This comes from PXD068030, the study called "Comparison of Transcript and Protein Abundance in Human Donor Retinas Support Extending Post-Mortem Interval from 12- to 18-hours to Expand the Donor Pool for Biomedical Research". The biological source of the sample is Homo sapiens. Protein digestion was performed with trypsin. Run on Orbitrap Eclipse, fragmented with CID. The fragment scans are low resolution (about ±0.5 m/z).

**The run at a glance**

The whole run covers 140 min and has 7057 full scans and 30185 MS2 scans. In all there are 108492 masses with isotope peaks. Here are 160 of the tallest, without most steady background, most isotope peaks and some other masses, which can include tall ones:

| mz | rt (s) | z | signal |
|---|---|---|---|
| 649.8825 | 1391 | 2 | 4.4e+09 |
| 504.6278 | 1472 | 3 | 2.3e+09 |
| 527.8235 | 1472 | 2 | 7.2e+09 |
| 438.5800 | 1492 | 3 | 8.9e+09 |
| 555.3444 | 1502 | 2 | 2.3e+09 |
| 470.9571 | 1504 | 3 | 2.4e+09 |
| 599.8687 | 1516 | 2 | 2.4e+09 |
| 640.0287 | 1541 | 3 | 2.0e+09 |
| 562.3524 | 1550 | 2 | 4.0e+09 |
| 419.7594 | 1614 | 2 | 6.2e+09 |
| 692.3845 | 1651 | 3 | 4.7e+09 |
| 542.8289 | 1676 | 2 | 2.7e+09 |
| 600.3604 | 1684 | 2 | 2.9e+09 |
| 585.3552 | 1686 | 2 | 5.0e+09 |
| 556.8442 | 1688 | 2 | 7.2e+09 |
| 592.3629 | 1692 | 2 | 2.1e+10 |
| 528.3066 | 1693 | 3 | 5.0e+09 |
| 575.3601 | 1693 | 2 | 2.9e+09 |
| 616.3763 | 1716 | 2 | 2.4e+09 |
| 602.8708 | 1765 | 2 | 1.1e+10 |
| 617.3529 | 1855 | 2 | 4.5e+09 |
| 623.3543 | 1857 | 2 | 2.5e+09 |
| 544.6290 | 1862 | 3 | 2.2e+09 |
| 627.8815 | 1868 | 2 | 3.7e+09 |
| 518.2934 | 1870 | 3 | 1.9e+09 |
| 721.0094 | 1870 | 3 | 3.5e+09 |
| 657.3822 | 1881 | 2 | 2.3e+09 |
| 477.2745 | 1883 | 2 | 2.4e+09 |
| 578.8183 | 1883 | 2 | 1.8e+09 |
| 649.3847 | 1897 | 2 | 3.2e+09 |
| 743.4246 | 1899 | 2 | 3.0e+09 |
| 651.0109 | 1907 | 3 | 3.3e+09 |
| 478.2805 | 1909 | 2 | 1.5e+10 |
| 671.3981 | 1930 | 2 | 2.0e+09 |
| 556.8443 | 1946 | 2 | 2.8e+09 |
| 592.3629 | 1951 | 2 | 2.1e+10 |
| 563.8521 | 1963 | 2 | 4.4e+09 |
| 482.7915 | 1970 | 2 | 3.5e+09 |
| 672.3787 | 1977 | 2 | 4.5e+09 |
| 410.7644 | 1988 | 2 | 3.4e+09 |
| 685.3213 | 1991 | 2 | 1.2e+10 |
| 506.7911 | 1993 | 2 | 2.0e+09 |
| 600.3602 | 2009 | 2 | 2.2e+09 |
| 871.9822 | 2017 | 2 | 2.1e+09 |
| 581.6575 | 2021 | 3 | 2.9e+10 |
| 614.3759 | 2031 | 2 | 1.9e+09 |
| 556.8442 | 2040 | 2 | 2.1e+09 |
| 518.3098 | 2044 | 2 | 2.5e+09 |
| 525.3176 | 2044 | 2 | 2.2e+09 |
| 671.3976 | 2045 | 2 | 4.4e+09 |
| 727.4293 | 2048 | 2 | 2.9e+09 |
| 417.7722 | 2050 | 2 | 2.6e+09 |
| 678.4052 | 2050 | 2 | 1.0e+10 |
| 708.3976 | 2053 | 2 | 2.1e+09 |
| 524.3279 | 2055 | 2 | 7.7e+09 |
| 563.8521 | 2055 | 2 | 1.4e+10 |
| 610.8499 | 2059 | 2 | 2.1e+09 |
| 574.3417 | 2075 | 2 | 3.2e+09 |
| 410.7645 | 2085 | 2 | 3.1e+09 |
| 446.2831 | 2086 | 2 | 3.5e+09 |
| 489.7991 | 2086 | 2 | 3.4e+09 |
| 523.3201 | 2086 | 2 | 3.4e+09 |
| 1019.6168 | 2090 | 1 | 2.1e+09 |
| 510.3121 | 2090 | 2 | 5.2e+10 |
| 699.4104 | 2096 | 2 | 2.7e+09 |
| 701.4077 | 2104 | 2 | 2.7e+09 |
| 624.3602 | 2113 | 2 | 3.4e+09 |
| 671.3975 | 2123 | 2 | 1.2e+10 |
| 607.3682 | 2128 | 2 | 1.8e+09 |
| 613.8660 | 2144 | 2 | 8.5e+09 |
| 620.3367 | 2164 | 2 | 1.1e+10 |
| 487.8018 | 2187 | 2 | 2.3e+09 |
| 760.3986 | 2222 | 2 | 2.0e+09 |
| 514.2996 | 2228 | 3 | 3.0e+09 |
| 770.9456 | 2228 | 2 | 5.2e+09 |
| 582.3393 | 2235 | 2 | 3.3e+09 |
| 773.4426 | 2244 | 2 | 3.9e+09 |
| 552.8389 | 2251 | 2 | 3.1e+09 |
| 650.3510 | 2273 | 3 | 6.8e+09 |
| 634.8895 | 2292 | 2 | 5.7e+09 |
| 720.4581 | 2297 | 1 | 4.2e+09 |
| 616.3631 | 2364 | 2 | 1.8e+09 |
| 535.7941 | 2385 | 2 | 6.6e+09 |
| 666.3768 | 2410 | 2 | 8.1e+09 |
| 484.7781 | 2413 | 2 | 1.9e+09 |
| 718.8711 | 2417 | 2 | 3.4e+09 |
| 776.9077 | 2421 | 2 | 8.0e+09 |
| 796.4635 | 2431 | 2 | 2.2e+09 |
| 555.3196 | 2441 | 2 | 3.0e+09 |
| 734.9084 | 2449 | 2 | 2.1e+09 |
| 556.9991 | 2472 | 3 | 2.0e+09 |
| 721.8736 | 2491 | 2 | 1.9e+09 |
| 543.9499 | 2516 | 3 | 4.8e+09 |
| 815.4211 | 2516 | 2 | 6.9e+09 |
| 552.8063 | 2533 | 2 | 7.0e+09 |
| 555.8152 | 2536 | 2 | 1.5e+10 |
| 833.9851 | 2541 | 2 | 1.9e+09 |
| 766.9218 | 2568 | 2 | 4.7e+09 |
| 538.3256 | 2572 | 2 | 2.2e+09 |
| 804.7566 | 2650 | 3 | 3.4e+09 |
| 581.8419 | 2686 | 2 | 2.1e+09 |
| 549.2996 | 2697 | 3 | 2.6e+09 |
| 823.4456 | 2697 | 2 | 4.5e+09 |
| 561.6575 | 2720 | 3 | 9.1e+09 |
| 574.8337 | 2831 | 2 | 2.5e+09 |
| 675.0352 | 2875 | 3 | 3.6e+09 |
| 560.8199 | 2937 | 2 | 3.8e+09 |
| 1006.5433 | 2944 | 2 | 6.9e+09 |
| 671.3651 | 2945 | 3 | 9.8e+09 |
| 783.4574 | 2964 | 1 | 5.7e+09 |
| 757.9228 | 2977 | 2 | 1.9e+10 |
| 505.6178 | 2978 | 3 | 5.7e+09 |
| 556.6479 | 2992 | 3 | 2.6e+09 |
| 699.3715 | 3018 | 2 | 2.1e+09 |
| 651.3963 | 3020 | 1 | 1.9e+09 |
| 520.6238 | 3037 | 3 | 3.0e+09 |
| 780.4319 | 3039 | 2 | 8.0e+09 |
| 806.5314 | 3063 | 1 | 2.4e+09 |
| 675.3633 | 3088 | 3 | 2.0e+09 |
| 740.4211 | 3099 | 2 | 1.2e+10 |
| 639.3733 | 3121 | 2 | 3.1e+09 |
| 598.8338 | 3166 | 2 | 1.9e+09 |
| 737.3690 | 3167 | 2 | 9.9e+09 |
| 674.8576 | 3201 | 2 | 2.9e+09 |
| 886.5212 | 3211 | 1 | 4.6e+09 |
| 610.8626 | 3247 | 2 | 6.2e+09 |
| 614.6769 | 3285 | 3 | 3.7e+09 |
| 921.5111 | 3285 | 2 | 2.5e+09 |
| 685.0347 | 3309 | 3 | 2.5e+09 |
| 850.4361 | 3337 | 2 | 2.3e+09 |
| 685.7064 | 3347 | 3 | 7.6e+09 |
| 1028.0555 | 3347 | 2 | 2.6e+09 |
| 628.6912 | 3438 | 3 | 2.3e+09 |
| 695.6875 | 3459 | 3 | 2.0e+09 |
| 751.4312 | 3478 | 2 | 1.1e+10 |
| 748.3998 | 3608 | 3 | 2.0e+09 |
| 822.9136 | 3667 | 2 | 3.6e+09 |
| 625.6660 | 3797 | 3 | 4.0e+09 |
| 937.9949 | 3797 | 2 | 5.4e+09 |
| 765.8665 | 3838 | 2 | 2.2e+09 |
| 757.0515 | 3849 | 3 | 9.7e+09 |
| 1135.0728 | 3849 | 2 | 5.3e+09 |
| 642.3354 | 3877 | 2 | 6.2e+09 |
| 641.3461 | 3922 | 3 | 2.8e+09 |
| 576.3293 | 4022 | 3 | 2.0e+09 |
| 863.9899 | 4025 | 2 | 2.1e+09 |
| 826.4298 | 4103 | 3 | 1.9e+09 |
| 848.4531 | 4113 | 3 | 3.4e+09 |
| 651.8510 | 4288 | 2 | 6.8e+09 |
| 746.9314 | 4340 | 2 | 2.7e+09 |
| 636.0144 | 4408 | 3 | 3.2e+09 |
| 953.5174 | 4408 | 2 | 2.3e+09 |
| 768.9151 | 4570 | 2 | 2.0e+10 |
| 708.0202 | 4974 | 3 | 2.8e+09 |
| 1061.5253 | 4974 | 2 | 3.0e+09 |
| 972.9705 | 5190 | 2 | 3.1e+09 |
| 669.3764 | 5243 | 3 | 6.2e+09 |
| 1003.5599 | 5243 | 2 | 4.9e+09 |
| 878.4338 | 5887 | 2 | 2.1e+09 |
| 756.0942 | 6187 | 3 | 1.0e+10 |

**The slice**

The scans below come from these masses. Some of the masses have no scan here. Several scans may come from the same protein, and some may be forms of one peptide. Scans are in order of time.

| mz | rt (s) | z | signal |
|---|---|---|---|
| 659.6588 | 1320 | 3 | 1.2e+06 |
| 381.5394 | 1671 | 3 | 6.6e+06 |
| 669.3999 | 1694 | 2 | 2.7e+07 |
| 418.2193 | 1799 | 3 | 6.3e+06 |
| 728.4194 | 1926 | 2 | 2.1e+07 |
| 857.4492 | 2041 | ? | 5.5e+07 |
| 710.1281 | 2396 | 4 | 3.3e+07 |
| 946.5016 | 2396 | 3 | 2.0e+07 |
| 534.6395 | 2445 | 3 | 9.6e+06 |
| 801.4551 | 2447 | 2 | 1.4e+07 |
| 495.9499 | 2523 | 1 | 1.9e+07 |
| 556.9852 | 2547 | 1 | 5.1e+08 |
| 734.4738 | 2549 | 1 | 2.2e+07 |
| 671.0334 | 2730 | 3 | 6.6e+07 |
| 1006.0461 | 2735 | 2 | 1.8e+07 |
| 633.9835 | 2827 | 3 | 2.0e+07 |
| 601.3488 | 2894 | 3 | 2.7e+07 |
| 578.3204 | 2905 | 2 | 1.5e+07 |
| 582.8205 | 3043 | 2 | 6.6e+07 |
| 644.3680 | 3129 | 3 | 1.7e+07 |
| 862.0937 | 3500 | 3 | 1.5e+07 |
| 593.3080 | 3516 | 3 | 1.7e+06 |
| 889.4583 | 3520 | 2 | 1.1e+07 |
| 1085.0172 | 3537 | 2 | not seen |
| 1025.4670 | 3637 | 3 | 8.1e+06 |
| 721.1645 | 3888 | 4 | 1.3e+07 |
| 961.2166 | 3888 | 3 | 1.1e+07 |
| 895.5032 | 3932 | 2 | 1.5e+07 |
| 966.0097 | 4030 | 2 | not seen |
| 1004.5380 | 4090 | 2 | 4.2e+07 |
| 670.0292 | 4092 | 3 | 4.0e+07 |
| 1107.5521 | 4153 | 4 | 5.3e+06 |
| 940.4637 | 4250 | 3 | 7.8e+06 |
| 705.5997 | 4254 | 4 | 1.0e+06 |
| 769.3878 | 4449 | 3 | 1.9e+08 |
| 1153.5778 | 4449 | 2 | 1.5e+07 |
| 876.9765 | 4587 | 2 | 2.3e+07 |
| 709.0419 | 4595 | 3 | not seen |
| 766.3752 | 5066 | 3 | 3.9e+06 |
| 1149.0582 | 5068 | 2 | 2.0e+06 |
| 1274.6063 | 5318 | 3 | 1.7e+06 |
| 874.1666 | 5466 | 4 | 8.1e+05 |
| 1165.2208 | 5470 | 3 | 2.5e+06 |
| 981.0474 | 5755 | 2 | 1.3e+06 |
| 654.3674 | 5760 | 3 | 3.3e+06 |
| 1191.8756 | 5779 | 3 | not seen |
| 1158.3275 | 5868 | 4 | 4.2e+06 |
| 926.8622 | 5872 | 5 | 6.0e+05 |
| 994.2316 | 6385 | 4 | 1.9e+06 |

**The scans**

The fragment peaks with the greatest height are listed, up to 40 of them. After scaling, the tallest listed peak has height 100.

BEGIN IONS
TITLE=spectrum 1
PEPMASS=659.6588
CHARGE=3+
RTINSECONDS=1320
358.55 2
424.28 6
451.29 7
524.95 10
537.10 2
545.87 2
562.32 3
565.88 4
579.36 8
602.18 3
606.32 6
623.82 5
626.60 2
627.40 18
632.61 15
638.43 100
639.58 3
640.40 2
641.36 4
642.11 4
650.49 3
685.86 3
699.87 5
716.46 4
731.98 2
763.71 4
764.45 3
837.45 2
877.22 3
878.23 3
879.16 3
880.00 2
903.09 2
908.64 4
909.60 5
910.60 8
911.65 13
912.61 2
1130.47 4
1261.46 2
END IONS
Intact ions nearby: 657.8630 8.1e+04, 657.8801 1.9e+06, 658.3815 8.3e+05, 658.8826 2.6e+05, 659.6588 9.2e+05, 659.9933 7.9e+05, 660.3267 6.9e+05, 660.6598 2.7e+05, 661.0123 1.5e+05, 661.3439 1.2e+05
Ions assigned:
y2	579.36
y1	451.29
y4++	424.28
b8++	699.87
b6	1130.47
y3	716.46
b6++	565.88
y2-NH3	562.32
y6++	545.87
b7	1261.46
Sequence: [TMTpro]-RQC[Trioxidation]M[Oxidation]QDMHQK[TMTpro] (speculative)

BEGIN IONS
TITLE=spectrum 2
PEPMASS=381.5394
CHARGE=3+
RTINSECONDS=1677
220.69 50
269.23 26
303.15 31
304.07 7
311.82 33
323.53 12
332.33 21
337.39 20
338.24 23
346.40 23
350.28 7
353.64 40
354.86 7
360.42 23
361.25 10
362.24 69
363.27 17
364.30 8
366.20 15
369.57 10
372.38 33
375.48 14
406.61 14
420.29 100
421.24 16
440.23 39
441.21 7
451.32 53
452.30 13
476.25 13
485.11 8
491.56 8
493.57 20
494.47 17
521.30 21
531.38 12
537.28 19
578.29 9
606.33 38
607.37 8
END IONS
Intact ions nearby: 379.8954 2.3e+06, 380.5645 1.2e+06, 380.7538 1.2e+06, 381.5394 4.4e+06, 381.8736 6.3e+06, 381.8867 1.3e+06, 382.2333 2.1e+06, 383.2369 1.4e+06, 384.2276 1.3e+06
Ions assigned:
b1	420.29
y6++	362.24
y4++	220.69
y4	440.23
b2	606.33
y3	303.15
y5++	269.23
y5	537.28
b1 isotope	421.24
a2	578.29
b2 isotope	607.37
y4 isotope	441.21
Sequence: [TMTpro]-DWPHAGR (good)

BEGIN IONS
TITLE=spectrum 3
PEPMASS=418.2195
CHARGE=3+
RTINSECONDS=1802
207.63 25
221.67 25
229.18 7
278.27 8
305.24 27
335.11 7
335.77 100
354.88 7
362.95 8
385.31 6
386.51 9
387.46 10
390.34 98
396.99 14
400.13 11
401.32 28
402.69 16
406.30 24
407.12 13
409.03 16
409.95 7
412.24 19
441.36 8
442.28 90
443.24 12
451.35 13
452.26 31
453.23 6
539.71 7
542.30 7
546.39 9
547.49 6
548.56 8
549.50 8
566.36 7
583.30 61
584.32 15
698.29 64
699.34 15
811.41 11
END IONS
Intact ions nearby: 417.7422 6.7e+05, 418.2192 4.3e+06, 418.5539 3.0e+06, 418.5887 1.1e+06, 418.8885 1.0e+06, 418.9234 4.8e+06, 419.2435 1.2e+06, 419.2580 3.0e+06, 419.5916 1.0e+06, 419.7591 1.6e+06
Ions assigned:
b3++	335.77
b1	442.28
y5	698.29
y4	583.30
y3	452.26
b4++	401.32
b1++	221.67
y6++	406.30
p-H2O+++	412.24
y4 isotope	584.32
y5 isotope	699.34
b1 isotope	443.24
y6	811.41
b2++	278.27
b6++	539.71
y4-NH3	566.36
y3 isotope	453.23
Sequence: [TMTpro]-HLDMYNR (firm)

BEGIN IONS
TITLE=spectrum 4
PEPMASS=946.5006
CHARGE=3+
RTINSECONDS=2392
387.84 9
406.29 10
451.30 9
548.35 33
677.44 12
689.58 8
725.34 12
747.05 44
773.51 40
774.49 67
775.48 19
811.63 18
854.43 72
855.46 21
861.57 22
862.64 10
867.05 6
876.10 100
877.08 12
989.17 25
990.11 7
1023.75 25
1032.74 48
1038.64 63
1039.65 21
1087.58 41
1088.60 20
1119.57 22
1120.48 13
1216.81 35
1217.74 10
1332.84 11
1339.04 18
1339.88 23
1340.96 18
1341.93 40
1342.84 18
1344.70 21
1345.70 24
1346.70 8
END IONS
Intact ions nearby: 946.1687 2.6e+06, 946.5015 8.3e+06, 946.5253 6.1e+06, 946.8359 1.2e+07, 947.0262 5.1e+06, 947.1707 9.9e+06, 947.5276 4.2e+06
Ions assigned:
b10++	876.10
y4	774.49
b13++	1032.74
b8++	747.05
y7	1087.58
y16++	1216.81
b12++	989.17
b13-H2O++	1023.75
y9	1345.70
y5	861.57
y7 isotope	1088.60
y4 isotope	775.48
b9++ or y16+++	811.63
y3	677.44
y5 isotope	862.64
b1	406.29
y1	451.30
y4++	387.84
b7++	689.58
y9 isotope	1346.70
b10-H2O++	867.05
Sequence: [TMTpro]-TPSPK[TMTpro]EEDEEPESPPEK[TMTpro] (firm)

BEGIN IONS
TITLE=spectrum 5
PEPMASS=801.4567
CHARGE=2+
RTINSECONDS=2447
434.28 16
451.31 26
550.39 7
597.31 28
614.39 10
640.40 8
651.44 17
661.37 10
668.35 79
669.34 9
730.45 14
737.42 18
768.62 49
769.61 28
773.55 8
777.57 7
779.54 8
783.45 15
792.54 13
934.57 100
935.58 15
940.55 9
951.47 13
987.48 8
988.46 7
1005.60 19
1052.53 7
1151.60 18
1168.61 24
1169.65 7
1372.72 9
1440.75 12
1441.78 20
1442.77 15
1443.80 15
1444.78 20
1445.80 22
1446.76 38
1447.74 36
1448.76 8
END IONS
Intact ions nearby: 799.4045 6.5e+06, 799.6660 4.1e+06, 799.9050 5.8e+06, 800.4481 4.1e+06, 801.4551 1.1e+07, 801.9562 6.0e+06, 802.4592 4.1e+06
Ions assigned:
y6	934.57
b3	668.35
b2	597.31
y1	451.31
y8	1168.61
y7	1005.60
b8	1151.60
a4	737.42
y3	651.44
b1	434.28
y6 isotope	935.58
b6	951.47
p-H2O++	792.54
b3 isotope	669.34
y7-H2O	987.48
a3	640.40
y2	550.39
y8 isotope	1169.65
b7	1052.53
Sequence: [TMTpro]-EYAPGETVK[TMTpro] (firm)

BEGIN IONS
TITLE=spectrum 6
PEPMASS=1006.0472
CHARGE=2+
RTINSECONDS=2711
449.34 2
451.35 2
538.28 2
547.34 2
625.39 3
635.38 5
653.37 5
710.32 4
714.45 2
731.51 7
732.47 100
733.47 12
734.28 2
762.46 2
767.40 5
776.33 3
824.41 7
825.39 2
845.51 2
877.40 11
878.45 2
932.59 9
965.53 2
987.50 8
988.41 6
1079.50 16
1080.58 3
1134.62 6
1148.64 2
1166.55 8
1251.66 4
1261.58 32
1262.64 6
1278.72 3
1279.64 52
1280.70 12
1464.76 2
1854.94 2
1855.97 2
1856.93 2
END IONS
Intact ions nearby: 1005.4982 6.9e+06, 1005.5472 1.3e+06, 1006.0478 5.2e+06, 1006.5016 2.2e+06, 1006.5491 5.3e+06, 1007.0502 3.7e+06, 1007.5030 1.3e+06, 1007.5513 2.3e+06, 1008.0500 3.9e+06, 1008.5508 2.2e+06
Ions assigned:
y4	732.47
b9	1279.64
b9-H2O	1261.58
b7	1079.50
y4 isotope	733.47
b9 isotope	1280.70
b5	877.40
y6	932.59
b8	1166.55
y8	1134.62
y3	635.38
a9	1251.66
y9++	625.39
b7 isotope	1080.58
b8-H2O	1148.64
y1	451.35
y4-H2O	714.45
y5	845.51
y2	538.28
b4	762.46
y11	1464.76
b2	547.34
b5 isotope	878.45
Sequence: [TMTpro]-LESQDSDSIPPSK[TMTpro] (firm)

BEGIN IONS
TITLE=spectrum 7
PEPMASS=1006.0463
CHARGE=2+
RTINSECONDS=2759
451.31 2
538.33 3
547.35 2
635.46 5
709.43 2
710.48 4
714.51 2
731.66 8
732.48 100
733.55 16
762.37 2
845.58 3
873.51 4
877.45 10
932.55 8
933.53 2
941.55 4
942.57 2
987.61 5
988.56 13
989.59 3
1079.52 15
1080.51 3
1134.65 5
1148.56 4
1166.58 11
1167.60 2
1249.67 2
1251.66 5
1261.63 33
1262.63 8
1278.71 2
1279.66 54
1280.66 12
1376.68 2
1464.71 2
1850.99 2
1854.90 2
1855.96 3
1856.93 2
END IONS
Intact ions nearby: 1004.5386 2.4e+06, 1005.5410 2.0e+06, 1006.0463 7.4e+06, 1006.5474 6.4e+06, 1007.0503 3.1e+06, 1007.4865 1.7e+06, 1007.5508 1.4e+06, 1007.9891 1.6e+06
Same precursor as scan 6. The peaks in common include that scan's y1, y2, y3, y4, y5, y6, y8 and y11.
Ions assigned:
y4	732.48
b9	1279.66
b9-H2O	1261.63
y4 isotope	733.55
b7	1079.52
b9 isotope	1280.66
b8	1166.58
b5	877.45
y6	932.55
a9	1251.66
y3	635.46
y8	1134.65
b8-H2O	1148.56
y5	845.58
b7 isotope	1080.51
y2	538.33
y1	451.31
y11	1464.71
y9	1249.67
y4-H2O	714.51
b2	547.35
y6 isotope	933.53
b10	1376.68
b8 isotope	1167.60
b4	762.37
Sequence: [TMTpro]-LESQDSDSIPPSK[TMTpro] (firm)

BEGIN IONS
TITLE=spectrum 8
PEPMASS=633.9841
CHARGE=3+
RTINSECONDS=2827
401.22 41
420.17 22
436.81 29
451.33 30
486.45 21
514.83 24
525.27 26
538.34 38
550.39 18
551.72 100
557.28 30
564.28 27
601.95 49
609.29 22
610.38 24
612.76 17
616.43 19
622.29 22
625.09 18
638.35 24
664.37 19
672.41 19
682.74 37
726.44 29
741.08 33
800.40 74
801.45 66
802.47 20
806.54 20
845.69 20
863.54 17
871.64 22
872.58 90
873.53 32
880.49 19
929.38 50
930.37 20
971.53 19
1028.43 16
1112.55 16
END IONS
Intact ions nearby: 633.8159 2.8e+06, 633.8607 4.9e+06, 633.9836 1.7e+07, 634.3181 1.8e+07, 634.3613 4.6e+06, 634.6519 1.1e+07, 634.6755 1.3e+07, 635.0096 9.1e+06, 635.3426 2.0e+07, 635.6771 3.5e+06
Ions assigned:
b5	872.58
y6	800.40
y7	929.38
b10++	741.08
b5 isotope	873.53
y4	557.28
b2	525.27
b3	638.35
y8++	514.83
a3	610.38
y3	420.17
b6++	486.45
b11++	806.54
y7 isotope	930.37
b6	971.53
b9++	672.41
y9++	550.39
b12++	863.54
y8	1028.43
Sequence: [TMTpro]-YGIYAVENEHMNR (firm)

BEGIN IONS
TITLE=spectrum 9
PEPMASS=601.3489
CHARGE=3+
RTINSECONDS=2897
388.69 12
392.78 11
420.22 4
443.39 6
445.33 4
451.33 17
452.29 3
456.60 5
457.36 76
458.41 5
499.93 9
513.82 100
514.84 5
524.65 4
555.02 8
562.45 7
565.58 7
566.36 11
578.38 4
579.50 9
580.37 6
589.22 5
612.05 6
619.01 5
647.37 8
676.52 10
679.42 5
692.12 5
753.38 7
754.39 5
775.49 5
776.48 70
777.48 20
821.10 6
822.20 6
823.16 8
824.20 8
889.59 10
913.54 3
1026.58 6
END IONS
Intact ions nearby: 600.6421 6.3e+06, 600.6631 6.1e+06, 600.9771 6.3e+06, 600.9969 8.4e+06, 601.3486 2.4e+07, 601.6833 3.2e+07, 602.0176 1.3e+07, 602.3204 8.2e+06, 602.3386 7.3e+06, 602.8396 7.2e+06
Ions assigned:
b6++	513.82
b5++	457.36
y4	776.48
y4 isotope	777.48
y1	451.33
y4++	388.69
b4++	392.78
y2	566.36
b9++	676.52
y5	889.59
b3	647.37
b7++	562.45
b6	1026.58
y9++	692.12
b8++	619.01
y3	679.42
y5++	445.33
b1	420.22
y7++	578.38
b5	913.54
y1 isotope	452.29
Sequence: [TMTpro]-DVQHELPLDK[TMTpro] (firm)

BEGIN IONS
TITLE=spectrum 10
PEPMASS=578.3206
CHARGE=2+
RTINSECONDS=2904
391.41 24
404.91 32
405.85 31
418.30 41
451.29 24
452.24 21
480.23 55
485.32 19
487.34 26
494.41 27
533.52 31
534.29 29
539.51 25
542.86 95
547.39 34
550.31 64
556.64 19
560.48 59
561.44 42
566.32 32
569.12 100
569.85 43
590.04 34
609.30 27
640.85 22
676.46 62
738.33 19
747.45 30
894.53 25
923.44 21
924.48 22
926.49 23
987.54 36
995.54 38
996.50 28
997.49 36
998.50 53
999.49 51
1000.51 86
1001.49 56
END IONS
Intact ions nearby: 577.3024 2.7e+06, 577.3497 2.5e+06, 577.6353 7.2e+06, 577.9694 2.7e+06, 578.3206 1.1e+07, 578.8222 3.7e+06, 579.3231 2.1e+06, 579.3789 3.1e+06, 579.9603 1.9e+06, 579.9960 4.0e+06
Ions assigned:
p-H2O++	569.12
b3	676.46
y4	480.23
b1	418.30
b2	547.39
b4	747.45
y5	609.30
b5	894.53
y6	738.33
Sequence: [TMTpro]-LEEAFSR (firm)

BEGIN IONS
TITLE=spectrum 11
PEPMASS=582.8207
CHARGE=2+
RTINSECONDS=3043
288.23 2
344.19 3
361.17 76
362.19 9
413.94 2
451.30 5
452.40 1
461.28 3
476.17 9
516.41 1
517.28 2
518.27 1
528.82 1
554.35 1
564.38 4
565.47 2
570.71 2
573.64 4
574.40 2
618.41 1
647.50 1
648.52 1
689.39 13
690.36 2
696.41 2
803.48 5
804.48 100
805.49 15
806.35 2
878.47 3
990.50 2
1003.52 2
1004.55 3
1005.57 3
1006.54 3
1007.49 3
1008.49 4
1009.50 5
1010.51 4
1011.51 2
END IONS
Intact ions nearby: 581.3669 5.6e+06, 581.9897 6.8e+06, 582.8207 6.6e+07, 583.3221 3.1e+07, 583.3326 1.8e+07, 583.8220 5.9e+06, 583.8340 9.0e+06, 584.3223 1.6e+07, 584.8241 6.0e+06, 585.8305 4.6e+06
Ions assigned:
b5	804.48
y2	361.17
b5 isotope	805.49
b4	689.39
b1	362.19
y3	476.17
y6	803.48
y2-NH3	344.19
b2	461.28
b4 isotope	690.36
b6	990.50
Sequence: [TMTpro]-GVIN[Deamidated]DWR (firm)

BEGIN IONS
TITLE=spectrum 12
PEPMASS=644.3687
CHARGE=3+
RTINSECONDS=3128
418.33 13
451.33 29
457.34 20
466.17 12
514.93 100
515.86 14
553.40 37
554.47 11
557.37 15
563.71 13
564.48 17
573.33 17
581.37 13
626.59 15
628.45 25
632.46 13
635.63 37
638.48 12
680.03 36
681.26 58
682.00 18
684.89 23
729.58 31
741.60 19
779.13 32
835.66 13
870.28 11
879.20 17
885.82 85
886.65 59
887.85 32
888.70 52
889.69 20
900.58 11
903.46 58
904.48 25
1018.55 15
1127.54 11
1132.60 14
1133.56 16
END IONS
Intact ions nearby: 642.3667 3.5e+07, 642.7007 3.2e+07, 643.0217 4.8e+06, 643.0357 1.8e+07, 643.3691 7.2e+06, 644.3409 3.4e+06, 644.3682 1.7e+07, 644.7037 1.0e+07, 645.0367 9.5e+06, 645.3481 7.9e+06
Ions assigned:
b6++	514.93
y9	903.46
b10++	680.03
b12++	779.13
b11++	729.58
y9 isotope	904.48
b5++ or y4-NH3	457.34
y5	573.33
b14++	879.20
b2-NH3	557.37
y10	1018.55
b13++	835.66
p-H2O+++	638.48
Sequence: [TMTpro]-RIPIEDGSGEVVLSR (firm)

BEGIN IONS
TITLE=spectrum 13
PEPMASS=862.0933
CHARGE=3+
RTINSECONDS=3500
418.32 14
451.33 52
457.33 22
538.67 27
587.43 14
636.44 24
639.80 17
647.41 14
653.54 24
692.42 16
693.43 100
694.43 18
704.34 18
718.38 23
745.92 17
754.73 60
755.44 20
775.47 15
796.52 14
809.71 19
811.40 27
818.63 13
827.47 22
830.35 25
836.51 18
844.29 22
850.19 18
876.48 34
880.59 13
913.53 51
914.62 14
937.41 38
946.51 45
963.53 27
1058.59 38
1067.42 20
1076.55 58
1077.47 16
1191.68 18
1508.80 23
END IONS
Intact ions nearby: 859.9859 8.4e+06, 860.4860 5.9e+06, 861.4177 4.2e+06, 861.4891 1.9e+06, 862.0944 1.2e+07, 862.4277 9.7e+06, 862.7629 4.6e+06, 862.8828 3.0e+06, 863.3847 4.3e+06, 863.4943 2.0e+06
Ions assigned:
y4	693.43
y11++ or b13++	754.73
y7	1076.55
y1	451.33
y6	913.53
b16++	946.51
b16-H2O++	937.41
b7	876.48
b8	963.53
y12++	811.40
y3	636.44
b5	718.38
y11 or b13	1508.80
b14-H2O++	827.47
b2-H2O or y6++	457.33
b19++	1067.42
b14++	836.51
b10 or y8	1191.68
y4 isotope	694.43
b13-H2O++ or y11-H2O++	745.92
b11++	639.80
y7 isotope	1077.47
b6	775.47
y6 isotope	914.62
b4	647.41
b1	418.32
Sequence: [TMTpro]-IGGDAGTSLN[Deamidated]SN[Deamidated]DYGYGGQK[TMTpro] (good)

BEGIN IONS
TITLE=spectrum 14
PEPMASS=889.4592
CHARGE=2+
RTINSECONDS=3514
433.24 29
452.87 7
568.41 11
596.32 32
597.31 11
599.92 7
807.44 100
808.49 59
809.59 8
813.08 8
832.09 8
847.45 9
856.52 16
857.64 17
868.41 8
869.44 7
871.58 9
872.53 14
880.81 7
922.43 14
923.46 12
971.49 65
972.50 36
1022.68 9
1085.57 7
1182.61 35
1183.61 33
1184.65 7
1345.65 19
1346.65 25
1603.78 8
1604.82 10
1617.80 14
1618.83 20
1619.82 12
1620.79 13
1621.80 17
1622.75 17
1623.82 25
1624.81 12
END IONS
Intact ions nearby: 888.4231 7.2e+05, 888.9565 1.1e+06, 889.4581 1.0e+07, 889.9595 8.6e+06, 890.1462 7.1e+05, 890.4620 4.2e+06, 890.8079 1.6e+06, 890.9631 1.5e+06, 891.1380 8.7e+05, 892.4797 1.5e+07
Ions assigned:
y6	807.44
b5	971.49
y6 isotope	808.49
b5 isotope	972.50
y9	1182.61
y9 isotope	1183.61
b2	596.32
b1	433.24
y10	1345.65
b4	856.52
y7	922.43
b2 isotope	597.31
a2	568.41
b10 isotope	1604.82
b10	1603.78
y7-H2O++	452.87
Sequence: [TMTpro]-QYPYN[Deamidated]NLYLER (firm)

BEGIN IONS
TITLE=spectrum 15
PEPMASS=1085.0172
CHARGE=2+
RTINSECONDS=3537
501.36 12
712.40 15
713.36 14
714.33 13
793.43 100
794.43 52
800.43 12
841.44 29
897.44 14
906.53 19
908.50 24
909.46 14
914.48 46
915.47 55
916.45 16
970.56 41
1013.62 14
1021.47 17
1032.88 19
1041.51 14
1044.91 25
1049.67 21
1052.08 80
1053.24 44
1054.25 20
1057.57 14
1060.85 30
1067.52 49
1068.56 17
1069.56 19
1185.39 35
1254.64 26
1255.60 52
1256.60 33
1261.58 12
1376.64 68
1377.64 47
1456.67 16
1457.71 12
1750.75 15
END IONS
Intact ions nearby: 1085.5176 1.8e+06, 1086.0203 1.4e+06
Ions assigned:
y6	793.43
b9	1376.64
y10	1255.60
y6 isotope	794.43
b9 isotope	1377.64
b5	914.48
y10 isotope	1256.60
y7	908.50
y12	1456.67
y14	1750.75
y7 isotope	909.46
b5-NH3	897.44
b3	713.36
y12 isotope	1457.71
b8	1261.58
b4	800.43
y4	501.36
Sequence: [TMTpro]-NYMSNPSYN[Deamidated]YEIVNR (firm)

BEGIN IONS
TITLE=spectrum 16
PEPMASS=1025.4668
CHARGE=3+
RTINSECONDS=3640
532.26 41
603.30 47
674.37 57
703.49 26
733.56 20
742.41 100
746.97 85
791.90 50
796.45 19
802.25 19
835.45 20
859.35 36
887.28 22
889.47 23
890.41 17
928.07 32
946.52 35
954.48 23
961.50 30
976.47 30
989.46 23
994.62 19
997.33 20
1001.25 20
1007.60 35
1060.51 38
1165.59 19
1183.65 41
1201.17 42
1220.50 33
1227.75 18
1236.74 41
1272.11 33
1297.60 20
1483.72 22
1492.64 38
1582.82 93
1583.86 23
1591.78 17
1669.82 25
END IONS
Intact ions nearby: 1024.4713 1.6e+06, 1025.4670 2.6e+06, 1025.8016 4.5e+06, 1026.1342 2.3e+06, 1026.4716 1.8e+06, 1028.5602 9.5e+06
Ions assigned:
b9++	742.41
b10	1582.82
y18++	746.97
y7	674.37
b10++	791.90
y6	603.30
b21++	1201.17
b7	1183.65
b22++	1236.74
y5	532.26
y13	1060.51
y18	1492.64
y10	859.35
y11 or y21++	946.52
b23++	1272.11
y14	1220.50
b14++	928.07
y17++	703.49
b11	1669.82
b10 isotope	1583.86
b5	954.48
y20++	889.47
b9	1483.72
b8	1297.60
b11++	835.45
y19++	796.45
b7-H2O or b20++	1165.59
b22-H2O++	1227.75
y19	1591.78
Sequence: [TMTpro]-LYDEETQNWVSGGAC[Carbamidomethyl]GGSGGAAAGDQGR (firm)

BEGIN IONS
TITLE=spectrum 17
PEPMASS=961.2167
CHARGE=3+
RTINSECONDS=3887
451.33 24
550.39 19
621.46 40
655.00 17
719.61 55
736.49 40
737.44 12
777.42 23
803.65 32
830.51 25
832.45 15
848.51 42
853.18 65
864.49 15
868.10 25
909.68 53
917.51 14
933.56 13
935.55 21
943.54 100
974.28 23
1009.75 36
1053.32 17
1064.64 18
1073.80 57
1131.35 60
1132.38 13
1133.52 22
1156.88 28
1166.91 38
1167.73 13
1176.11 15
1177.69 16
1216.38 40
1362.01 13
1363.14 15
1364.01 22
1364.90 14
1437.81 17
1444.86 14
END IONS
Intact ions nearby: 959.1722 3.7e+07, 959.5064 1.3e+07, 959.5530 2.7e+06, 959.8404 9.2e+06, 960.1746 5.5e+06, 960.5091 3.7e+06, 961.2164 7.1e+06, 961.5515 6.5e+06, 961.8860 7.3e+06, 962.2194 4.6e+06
Ions assigned:
b10++	853.18
b15++	1131.35
b14++	1073.80
b7++	719.61
b11++	909.68
y3	621.46
b17++	1216.38
y4	736.49
b16++	1166.91
b13++	1009.75
b9++	803.65
y1	451.33
b12++	974.28
b4	777.42
y6	935.55
y2	550.39
y7	1064.64
y14++	1053.32
b6++	655.00
b7	1437.81
y8	1177.69
y5	864.49
y6-H2O	917.51
y11	1444.86
y4 isotope	737.44
Sequence: [TMTpro]-EDLDK[TMTpro]VEPAVIEAQN[Deamidated]AVK[TMTpro] (firm)

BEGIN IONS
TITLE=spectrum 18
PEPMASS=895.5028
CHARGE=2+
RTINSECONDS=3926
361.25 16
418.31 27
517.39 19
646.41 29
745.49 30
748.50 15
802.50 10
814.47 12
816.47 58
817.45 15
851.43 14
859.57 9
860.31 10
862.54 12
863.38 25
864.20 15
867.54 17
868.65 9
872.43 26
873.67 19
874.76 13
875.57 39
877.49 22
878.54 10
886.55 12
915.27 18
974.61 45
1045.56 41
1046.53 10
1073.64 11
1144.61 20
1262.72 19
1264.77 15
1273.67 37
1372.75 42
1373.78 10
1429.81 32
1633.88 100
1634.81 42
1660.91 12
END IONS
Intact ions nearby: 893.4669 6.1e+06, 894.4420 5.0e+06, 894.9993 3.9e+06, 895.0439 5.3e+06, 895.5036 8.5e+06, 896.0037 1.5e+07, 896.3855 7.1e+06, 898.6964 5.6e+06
Ions assigned:
y7	816.47
b7	974.61
y13	1372.75
y10	1045.56
y12	1273.67
b11	1429.81
b4	745.49
b3	646.41
b1	418.31
y11	1144.61
b2	517.39
y3	361.25
y7 isotope	817.45
p-H2O++	886.55
b8	1073.64
y10 isotope	1046.53
b5	802.50
y13 isotope	1373.78
b6	859.57
Sequence: [TMTpro]-LVEVGGDVQLDSVR (firm)

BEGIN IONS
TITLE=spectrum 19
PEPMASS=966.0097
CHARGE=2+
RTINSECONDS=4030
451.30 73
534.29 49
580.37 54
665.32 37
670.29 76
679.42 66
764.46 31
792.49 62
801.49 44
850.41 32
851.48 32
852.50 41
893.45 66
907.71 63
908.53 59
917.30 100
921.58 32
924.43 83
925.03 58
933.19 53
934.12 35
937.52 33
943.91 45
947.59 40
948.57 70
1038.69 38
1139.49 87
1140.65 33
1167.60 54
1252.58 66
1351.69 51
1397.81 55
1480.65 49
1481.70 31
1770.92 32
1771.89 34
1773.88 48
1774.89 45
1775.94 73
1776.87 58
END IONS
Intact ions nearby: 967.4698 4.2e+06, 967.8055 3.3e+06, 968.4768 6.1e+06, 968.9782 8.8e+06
Ions assigned:
b7	1139.49
y1	451.30
y3	679.42
b8	1252.58
b5	893.45
y5	907.71
y4	792.49
y9	1397.81
y2	580.37
y7	1167.60
b9	1351.69
b2	534.29
b10	1480.65
y6	1038.69
b3	665.32
b7 isotope	1140.65
b4	764.46
b10 isotope	1481.70
Sequence: [TMTpro]-NDMVEMDIVEK[TMTpro] (firm)

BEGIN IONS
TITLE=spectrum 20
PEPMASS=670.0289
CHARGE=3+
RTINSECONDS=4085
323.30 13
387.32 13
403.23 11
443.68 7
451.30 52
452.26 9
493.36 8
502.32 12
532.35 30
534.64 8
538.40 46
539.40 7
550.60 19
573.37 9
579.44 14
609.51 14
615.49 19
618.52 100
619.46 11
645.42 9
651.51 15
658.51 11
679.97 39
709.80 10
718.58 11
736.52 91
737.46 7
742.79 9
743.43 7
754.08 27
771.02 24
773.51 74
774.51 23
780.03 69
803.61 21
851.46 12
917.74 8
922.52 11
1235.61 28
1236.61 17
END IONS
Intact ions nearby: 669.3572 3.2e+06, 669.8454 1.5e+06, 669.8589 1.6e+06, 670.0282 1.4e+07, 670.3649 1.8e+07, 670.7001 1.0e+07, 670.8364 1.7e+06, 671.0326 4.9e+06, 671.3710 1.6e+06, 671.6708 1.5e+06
Ions assigned:
y11++	618.52
y6	736.52
b4	773.51
b2	532.35
y11	1235.61
b11++	754.08
b4 isotope	774.51
b12++	803.61
y11 isotope	1236.61
b8++	579.44
y11-H2O++	609.51
b3++	323.30
b4++	387.32
y7	851.46
y4	502.32
b10++	718.58
y3	403.23
y8	922.52
y5	573.37
b3	645.42
b14++	917.74
y6 isotope	737.46
Sequence: [TMTpro]-LNIQPSEADYAVDIR (firm)

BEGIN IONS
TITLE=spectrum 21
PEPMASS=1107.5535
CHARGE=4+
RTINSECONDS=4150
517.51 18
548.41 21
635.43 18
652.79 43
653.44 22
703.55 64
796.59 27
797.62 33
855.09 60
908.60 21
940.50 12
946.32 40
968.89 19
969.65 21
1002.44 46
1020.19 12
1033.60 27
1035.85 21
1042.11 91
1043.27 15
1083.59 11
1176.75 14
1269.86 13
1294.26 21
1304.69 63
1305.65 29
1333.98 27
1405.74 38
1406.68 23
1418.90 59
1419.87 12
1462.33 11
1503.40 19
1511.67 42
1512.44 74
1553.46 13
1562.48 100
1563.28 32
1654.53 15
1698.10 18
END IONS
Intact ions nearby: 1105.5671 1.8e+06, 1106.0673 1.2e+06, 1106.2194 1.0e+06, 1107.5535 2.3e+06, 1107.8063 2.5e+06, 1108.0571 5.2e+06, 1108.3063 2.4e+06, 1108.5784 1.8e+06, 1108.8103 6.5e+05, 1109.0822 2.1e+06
Ions assigned:
b24++	1562.48
b4 or y11++	703.55
y10	1304.69
b10++	855.09
b21++	1418.90
y10++	652.79
b23++	1511.67
y16++	946.32
y11	1405.74
b9++	797.62
y10 isotope	1305.65
b19++	1333.98
y13++	796.59
y7	1033.60
y11 isotope	1406.68
y2	548.41
b27++	1698.10
y3	635.43
y7++	517.51
b26++	1654.53
b24-H2O++	1553.46
b22++	1462.33
Sequence: [TMTpro]-GVELIK[TMTpro]DTEDPDDEGEGEEGLSVTPSSPEGDSPK[TMTpro] (good)

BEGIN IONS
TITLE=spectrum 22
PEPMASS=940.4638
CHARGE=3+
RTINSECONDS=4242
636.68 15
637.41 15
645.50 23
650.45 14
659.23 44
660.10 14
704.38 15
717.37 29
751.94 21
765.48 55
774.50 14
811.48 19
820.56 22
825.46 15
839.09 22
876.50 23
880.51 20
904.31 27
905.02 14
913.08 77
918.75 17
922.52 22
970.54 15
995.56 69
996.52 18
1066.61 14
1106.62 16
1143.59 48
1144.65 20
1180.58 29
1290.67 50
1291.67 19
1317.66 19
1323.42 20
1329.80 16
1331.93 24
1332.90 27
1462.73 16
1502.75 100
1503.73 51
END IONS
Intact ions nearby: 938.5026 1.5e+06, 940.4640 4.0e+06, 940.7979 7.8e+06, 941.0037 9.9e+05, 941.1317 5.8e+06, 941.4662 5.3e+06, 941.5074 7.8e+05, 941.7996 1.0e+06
Ions assigned:
y12	1502.75
y15++	913.08
b6	995.56
b11++	765.48
y12 isotope	1503.73
y10	1290.67
y9	1143.59
b9++	659.23
b8	1180.58
b4	717.37
y13++	820.56
b12++	839.09
y12++	751.94
b20++	1323.42
b5	880.51
y9 isotope	1144.65
y10 isotope	1291.67
y13-H2O++	811.48
b9	1317.66
b6 isotope	996.52
y16++	970.54
b7	1066.61
Sequence: [TMTpro]-NVAQYN[Deamidated]ANHPDFPMQIEQLER (good)

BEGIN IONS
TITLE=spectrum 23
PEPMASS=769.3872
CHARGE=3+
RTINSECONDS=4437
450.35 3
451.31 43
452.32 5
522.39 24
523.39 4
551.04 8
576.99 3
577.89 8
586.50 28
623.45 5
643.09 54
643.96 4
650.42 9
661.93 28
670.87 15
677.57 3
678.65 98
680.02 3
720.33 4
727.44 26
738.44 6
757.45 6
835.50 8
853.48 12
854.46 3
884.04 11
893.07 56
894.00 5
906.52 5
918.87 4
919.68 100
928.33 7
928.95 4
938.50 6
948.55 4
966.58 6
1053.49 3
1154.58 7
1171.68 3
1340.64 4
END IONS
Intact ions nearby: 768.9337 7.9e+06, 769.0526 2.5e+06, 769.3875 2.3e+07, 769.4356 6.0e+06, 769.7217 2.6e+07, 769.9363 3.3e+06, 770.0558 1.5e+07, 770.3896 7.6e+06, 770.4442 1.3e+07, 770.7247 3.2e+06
Ions assigned:
b14-H2O++	919.68
b13++	893.07
y1	451.31
b9-H2O++	661.93
b10++	727.44
y2	522.39
b9++	670.87
y5	853.48
b13-H2O++	884.04
y5-H2O	835.50
b8++	577.89
b8	1154.58
b6	938.50
y6	966.58
y1 isotope	452.32
b4-H2O	720.33
y6-H2O	948.55
b9	1340.64
y2 isotope	523.39
b7	1053.49
y7++	576.99
y5 isotope	854.46
Sequence: [TMTpro]-SAC[Carbamidomethyl]DTVDTWLDDTAK[TMTpro] (firm)

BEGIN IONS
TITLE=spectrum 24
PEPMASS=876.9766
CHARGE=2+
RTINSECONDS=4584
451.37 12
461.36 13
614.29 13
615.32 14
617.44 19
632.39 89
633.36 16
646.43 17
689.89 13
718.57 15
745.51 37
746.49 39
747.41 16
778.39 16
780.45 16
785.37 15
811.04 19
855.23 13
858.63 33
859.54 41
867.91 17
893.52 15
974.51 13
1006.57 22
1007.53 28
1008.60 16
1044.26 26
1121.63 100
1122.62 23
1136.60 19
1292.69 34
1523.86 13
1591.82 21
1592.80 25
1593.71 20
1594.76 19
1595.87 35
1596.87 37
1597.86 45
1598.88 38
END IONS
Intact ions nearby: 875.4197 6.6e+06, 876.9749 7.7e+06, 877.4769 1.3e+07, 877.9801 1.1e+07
Ions assigned:
b8	1121.63
y5	632.39
b5	746.49
y11	1292.69
y8	1007.53
b8 isotope	1122.62
b7	1006.57
b4	617.44
y9	1136.60
p-H2O++	867.91
y5 isotope	633.36
y6	747.41
y8 isotope	1008.60
a5	718.57
b6	893.52
y5-NH3	615.32
b2	461.36
y5-H2O	614.29
Sequence: [TMTpro]-GVGVEFIDQELSR (firm)

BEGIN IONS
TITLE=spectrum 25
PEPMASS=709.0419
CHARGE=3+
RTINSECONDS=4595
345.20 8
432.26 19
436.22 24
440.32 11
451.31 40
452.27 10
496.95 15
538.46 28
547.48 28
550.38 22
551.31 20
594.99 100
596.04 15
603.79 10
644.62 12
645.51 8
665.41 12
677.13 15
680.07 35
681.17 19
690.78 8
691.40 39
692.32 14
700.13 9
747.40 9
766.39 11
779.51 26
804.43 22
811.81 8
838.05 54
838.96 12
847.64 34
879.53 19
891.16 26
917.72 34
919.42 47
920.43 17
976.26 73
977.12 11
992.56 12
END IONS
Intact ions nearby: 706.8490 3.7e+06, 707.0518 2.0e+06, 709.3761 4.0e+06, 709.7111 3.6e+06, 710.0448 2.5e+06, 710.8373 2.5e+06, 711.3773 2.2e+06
Ions assigned:
b8-H2O++	594.99
b16++	976.26
y9	919.42
b15-H2O++	917.72
b13++	847.64
b14++	891.16
y8	804.43
y4	432.26
b5	879.53
y9 isotope	920.43
b6	992.56
b4	766.39
b8++	603.79
y7	747.40
b12++	811.81
y3	345.20
Sequence: [TMTpro]-ENFAILTIDGDEASAVR (firm)

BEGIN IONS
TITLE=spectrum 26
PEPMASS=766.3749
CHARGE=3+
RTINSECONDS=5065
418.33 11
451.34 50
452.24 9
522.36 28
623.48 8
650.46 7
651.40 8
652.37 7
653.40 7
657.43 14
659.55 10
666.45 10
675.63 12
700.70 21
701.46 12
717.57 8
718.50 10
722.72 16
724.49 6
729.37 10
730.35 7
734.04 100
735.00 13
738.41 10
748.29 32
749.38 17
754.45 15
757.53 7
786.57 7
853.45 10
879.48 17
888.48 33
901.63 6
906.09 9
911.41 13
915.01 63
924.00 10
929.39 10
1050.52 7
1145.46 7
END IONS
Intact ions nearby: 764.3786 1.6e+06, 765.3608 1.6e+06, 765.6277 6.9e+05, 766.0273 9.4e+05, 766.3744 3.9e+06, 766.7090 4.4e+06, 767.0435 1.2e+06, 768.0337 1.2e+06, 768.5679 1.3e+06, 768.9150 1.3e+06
Relative to scan 23, this peptide measures about 9.04 Da lighter. Shared peaks include scan 23's y1, y2 and y5. Shifted by that mass, divided by the ion's charge: scan 23's b6 to 929.39, b8 to 1145.46, b9++ to 666.45, b10++ to 722.72, b13++ to 888.48.
Ions assigned:
b14-H2O++	915.01
y1	451.34
b13++	888.48
y2	522.36
b13-H2O++	879.48
b10++	722.72
b9-H2O++	657.43
b6-H2O	911.41
b6	929.39
y5	853.45
b9++	666.45
b14++	924.00
y4	738.41
b4	729.37
y1 isotope	452.24
y3	623.48
b8	1145.46
Sequence: [TMTpro]-SAC[Trioxidation]DTVDTWLDDTAK[TMTpro] (good)

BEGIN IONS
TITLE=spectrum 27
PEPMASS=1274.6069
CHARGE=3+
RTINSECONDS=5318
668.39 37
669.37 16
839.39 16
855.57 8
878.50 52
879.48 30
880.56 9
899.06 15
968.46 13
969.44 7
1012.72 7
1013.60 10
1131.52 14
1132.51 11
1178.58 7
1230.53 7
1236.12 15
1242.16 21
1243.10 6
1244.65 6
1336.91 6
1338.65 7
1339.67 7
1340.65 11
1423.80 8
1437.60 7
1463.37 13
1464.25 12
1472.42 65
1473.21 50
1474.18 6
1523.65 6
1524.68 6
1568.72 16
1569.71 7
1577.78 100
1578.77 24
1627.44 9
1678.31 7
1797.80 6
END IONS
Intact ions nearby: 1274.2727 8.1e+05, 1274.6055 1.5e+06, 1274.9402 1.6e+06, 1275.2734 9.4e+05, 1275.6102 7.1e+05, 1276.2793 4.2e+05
Ions assigned: -
Sequence: unknown

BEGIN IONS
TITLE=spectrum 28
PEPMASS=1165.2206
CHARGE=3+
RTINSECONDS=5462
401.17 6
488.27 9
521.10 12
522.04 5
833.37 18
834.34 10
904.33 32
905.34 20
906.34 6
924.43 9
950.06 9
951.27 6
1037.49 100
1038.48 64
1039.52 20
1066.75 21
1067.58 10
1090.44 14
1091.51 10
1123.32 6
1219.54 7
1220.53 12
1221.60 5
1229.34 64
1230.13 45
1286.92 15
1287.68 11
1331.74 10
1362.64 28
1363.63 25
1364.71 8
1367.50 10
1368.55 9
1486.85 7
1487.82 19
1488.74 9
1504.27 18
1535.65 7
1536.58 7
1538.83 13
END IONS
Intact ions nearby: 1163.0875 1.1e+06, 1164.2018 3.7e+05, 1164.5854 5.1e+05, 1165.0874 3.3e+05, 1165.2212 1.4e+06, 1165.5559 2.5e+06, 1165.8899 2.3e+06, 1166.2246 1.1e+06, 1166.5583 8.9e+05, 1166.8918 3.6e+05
Ions assigned:
b7	1037.49
b7 isotope	1038.48
y22++	1229.34
y8	904.33
b10	1362.64
b10 isotope	1363.63
y19++	1066.75
y8 isotope	905.34
y7	833.37
y10	1090.44
y22-NH3++ or y22-H2O++	1220.53
y7 isotope	834.34
y10 isotope	1091.51
b6	924.43
y4	488.27
y11	1219.54
y3	401.17
y20++	1123.32
Sequence: [TMTpro]-FASAENIPDLPYDYSSSLESVADETSPER (good)

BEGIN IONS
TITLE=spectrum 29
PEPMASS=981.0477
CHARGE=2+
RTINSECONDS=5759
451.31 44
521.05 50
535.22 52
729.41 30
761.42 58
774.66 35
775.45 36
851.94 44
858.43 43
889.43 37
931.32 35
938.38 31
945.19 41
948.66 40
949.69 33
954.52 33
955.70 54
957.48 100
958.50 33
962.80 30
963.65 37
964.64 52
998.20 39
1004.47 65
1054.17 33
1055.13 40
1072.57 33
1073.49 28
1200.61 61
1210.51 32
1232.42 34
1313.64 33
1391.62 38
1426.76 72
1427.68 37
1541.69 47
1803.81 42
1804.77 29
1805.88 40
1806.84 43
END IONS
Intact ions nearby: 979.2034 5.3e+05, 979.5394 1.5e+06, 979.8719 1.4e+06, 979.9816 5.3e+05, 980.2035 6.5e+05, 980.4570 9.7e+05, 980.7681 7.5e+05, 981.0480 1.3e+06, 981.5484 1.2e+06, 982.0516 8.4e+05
Ions assigned:
y8	957.48
y12	1426.76
b6	1004.47
y10	1200.61
b4	761.42
b2	535.22
y13	1541.69
y7	858.43
b5	889.43
y12 isotope	1427.68
y8 isotope	958.50
y9	1072.57
y11	1313.64
y6	729.41
y9 isotope	1073.49
Sequence: [TMTpro]-DDLIQDVEIQIISR (firm)

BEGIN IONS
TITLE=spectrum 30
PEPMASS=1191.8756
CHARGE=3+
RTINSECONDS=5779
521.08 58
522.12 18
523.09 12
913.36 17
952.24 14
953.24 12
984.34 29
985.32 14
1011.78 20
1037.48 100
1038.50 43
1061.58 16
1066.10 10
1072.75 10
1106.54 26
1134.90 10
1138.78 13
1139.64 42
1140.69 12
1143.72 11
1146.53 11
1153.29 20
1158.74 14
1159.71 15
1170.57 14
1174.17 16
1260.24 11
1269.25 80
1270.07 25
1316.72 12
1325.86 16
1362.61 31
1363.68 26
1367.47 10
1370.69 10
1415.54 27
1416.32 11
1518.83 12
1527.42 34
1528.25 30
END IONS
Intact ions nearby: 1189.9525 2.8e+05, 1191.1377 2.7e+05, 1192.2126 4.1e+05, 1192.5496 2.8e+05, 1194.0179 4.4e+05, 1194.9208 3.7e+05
Against scan 28, the neutral mass is about 79.97 Da heavier. Recurring here: that scan's b7 and b10. Moved by the same mass, divided by the ion's charge: that scan's y7 to 913.36, y8 to 984.34, y10 to 1170.57, y22++ to 1269.25.
Ions assigned:
b7	1037.48
y22++	1269.25
b7 isotope	1038.50
b10	1362.61
y8	984.34
b10 isotope	1363.68
y19++ or a8	1106.54
y7	913.36
y23++	1325.86
y8 isotope	985.32
y10	1170.57
y23-H2O++	1316.72
y22-H2O++	1260.24
Sequence: [TMTpro]-FASAENIPDLPYDYSSSLESVADETS[Phospho]PER (fair); alternatively [TMTpro]-FASAENIPDLPYDYSSSLESVADET[Phospho]SPER (speculative)

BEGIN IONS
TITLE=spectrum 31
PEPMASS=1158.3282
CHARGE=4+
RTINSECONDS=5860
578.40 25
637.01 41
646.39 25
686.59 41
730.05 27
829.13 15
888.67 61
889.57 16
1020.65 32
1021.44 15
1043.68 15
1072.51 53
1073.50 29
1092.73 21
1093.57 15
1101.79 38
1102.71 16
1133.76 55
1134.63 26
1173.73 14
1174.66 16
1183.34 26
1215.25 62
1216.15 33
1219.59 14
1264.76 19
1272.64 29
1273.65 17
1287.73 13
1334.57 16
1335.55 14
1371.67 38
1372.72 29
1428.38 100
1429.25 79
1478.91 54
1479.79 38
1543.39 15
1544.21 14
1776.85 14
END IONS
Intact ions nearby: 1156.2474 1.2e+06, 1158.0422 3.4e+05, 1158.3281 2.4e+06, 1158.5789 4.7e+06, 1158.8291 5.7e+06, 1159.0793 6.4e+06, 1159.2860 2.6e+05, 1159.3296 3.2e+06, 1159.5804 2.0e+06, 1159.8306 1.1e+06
Ions assigned:
y26++	1428.38
y22++	1215.25
b14++	888.67
y21++	1133.76
y27++	1478.91
y10	1072.51
b9++	637.01
b10++	686.59
b18++	1101.79
b10	1371.67
y19++	1020.65
y10 isotope	1073.50
b9	1272.64
b10 isotope	1372.72
b11++	730.05
b19++	1183.34
b3	646.39
y23++	1264.76
b9 isotope	1273.65
y12	1334.57
y28++	1543.39
y11	1219.59
b8	1173.73
y33-H2O++	1776.85
y12 isotope	1335.55
Sequence: [TMTpro]-VLEPSETLVVSSETPTEVYPEPSTSTTMDFPESSAIEALR (good)

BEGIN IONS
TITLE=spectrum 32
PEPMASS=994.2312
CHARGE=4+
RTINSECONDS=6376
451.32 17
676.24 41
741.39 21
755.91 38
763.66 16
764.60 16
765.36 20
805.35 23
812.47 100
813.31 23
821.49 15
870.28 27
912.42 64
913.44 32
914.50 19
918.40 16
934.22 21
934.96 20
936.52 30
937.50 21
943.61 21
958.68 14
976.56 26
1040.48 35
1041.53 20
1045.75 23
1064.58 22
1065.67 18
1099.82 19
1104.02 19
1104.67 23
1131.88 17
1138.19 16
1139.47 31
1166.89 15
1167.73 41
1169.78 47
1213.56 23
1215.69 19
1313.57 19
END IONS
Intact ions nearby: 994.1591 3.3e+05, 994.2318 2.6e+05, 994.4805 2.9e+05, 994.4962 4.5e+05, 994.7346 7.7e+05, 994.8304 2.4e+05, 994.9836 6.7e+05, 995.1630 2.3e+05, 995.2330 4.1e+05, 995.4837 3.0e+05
Ions assigned:
y8	912.42
y9	1040.48
y8 isotope	913.44
y10	1139.47
y9 isotope	1041.53
b12++	821.49
Sequence: [TMTpro]-NTDDDDDDC[Carbamidomethyl]GTIDELPPDSLITLVQPELPTLSR (tentative)

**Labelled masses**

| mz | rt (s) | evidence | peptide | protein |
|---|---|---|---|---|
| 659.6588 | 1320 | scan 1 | [TMTpro]-RQC[Trioxidation]M[Oxidation]QDMHQK[TMTpro] (only a guess) | PDC, if the peptide is right |
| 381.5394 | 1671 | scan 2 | [TMTpro]-DWPHAGR | TSEN34 |
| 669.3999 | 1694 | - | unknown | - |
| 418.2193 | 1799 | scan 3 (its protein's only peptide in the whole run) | [TMTpro]-HLDMYNR | NDUFB8 (rests on one peptide) |
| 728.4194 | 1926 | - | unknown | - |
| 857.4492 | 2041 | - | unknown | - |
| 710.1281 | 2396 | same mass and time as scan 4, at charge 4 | [TMTpro]-TPSPK[TMTpro]EEDEEPESPPEK[TMTpro] | NUCKS1 |
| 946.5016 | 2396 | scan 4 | [TMTpro]-TPSPK[TMTpro]EEDEEPESPPEK[TMTpro] | NUCKS1 |
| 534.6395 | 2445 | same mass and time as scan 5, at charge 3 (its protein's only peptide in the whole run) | [TMTpro]-EYAPGETVK[TMTpro] | VWF (rests on one peptide) |
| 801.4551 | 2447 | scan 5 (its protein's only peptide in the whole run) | [TMTpro]-EYAPGETVK[TMTpro] | VWF (rests on one peptide) |
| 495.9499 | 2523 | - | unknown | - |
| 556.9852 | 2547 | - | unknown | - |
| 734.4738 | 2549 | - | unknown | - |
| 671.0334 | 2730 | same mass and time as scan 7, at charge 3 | [TMTpro]-LESQDSDSIPPSK[TMTpro] | PDC |
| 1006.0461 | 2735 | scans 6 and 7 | [TMTpro]-LESQDSDSIPPSK[TMTpro] | PDC |
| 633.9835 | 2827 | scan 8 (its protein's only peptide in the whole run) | [TMTpro]-YGIYAVENEHMNR | VTI1B (rests on one peptide) |
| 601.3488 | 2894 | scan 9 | [TMTpro]-DVQHELPLDK[TMTpro] | NDUFAF1 |
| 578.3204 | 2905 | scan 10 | [TMTpro]-LEEAFSR | LUZP1 |
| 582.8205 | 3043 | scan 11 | [TMTpro]-GVIN[Deamidated]DWR | PDC (or a close relative) |
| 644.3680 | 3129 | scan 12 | [TMTpro]-RIPIEDGSGEVVLSR | C3 |
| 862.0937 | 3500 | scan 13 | [TMTpro]-IGGDAGTSLN[Deamidated]SN[Deamidated]DYGYGGQK[TMTpro] | FUBP1 |
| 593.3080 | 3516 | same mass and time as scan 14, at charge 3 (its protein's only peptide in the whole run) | [TMTpro]-QYPYN[Deamidated]NLYLER | NDUFB8 (rests on one peptide) |
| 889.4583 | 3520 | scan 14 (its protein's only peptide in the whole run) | [TMTpro]-QYPYN[Deamidated]NLYLER | NDUFB8 (rests on one peptide) |
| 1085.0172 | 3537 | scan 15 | [TMTpro]-NYMSNPSYN[Deamidated]YEIVNR | DYNC1H1 |
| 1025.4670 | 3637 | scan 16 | [TMTpro]-LYDEETQNWVSGGAC[Carbamidomethyl]GGSGGAAAGDQGR | HECTD4 |
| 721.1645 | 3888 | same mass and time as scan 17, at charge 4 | [TMTpro]-EDLDK[TMTpro]VEPAVIEAQN[Deamidated]AVK[TMTpro] | DYNC1H1 |
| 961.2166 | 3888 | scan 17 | [TMTpro]-EDLDK[TMTpro]VEPAVIEAQN[Deamidated]AVK[TMTpro] | DYNC1H1 |
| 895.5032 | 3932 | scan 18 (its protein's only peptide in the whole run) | [TMTpro]-LVEVGGDVQLDSVR | LGALS7 (rests on one peptide) |
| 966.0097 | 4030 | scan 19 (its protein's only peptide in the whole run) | [TMTpro]-NDMVEMDIVEK[TMTpro] | KIFAP3 (rests on one peptide) |
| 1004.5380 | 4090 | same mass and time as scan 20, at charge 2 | [TMTpro]-LNIQPSEADYAVDIR | UGGT1 |
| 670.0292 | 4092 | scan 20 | [TMTpro]-LNIQPSEADYAVDIR | UGGT1 |
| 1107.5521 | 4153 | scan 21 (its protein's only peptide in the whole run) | [TMTpro]-GVELIK[TMTpro]DTEDPDDEGEGEEGLSVTPSSPEGDSPK[TMTpro] | PPP1R3F (rests on one peptide) |
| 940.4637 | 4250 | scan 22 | [TMTpro]-NVAQYN[Deamidated]ANHPDFPMQIEQLER | DYNC1H1 |
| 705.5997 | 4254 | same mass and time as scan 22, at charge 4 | [TMTpro]-NVAQYN[Deamidated]ANHPDFPMQIEQLER | DYNC1H1 |
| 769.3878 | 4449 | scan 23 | [TMTpro]-SAC[Carbamidomethyl]DTVDTWLDDTAK[TMTpro] | DYNC1H1 |
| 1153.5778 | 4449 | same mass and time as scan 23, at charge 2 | [TMTpro]-SAC[Carbamidomethyl]DTVDTWLDDTAK[TMTpro] | DYNC1H1 |
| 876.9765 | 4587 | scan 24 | [TMTpro]-GVGVEFIDQELSR | PSMD6 |
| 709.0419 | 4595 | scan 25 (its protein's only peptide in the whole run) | [TMTpro]-ENFAILTIDGDEASAVR | CNTNAP2 (rests on one peptide) |
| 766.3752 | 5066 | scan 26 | [TMTpro]-SAC[Trioxidation]DTVDTWLDDTAK[TMTpro] | DYNC1H1 |
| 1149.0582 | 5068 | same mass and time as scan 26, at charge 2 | [TMTpro]-SAC[Trioxidation]DTVDTWLDDTAK[TMTpro] | DYNC1H1 |
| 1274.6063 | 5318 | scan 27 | unknown | - |
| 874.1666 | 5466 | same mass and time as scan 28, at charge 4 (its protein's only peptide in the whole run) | [TMTpro]-FASAENIPDLPYDYSSSLESVADETSPER | HLCS (rests on one peptide) |
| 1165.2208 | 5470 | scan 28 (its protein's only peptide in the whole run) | [TMTpro]-FASAENIPDLPYDYSSSLESVADETSPER | HLCS (rests on one peptide) |
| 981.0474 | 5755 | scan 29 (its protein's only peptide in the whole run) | [TMTpro]-DDLIQDVEIQIISR | GSTCD (rests on one peptide) |
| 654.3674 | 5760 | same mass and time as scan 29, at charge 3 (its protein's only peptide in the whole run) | [TMTpro]-DDLIQDVEIQIISR | GSTCD (rests on one peptide) |
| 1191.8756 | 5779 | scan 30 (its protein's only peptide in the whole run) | [TMTpro]-FASAENIPDLPYDYSSSLESVADETS[Phospho]PER (uncertain) | HLCS, if the peptide is right (rests on one peptide) |
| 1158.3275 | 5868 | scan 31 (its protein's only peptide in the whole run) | [TMTpro]-VLEPSETLVVSSETPTEVYPEPSTSTTMDFPESSAIEALR | SON (rests on one peptide) |
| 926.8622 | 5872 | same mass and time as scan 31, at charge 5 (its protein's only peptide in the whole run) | [TMTpro]-VLEPSETLVVSSETPTEVYPEPSTSTTMDFPESSAIEALR | SON (rests on one peptide) |
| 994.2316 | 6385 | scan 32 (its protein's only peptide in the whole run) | [TMTpro]-NTDDDDDDC[Carbamidomethyl]GTIDELPPDSLITLVQPELPTLSR (uncertain) | HEATR5B, if the peptide is right (rests on one peptide) |

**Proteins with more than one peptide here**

- Scans 3 and 14: 2 peptides of NADH dehydrogenase [ubiquinone] 1 beta subcomplex subunit 8, mitochondrial (NDUFB8, O95169). These scans cover residues 108-114 and 160-170 of its 186 residues.
- Scans 6, 7 and 11: 2 peptides of Phosducin (PDC, P20941). These scans cover residues 24-30 and 34-46 of its 246 residues. 1 of the peptides could also come from a close relative. Scan 1 may belong here too.
- Scans 15, 17, 22, 23 and 26: 4 peptides of Cytoplasmic dynein 1 heavy chain 1 (DYNC1H1, Q14204). These scans cover residues 2468-2488, 3280-3297, 3370-3384 and 4214-4228 of its 4646 residues.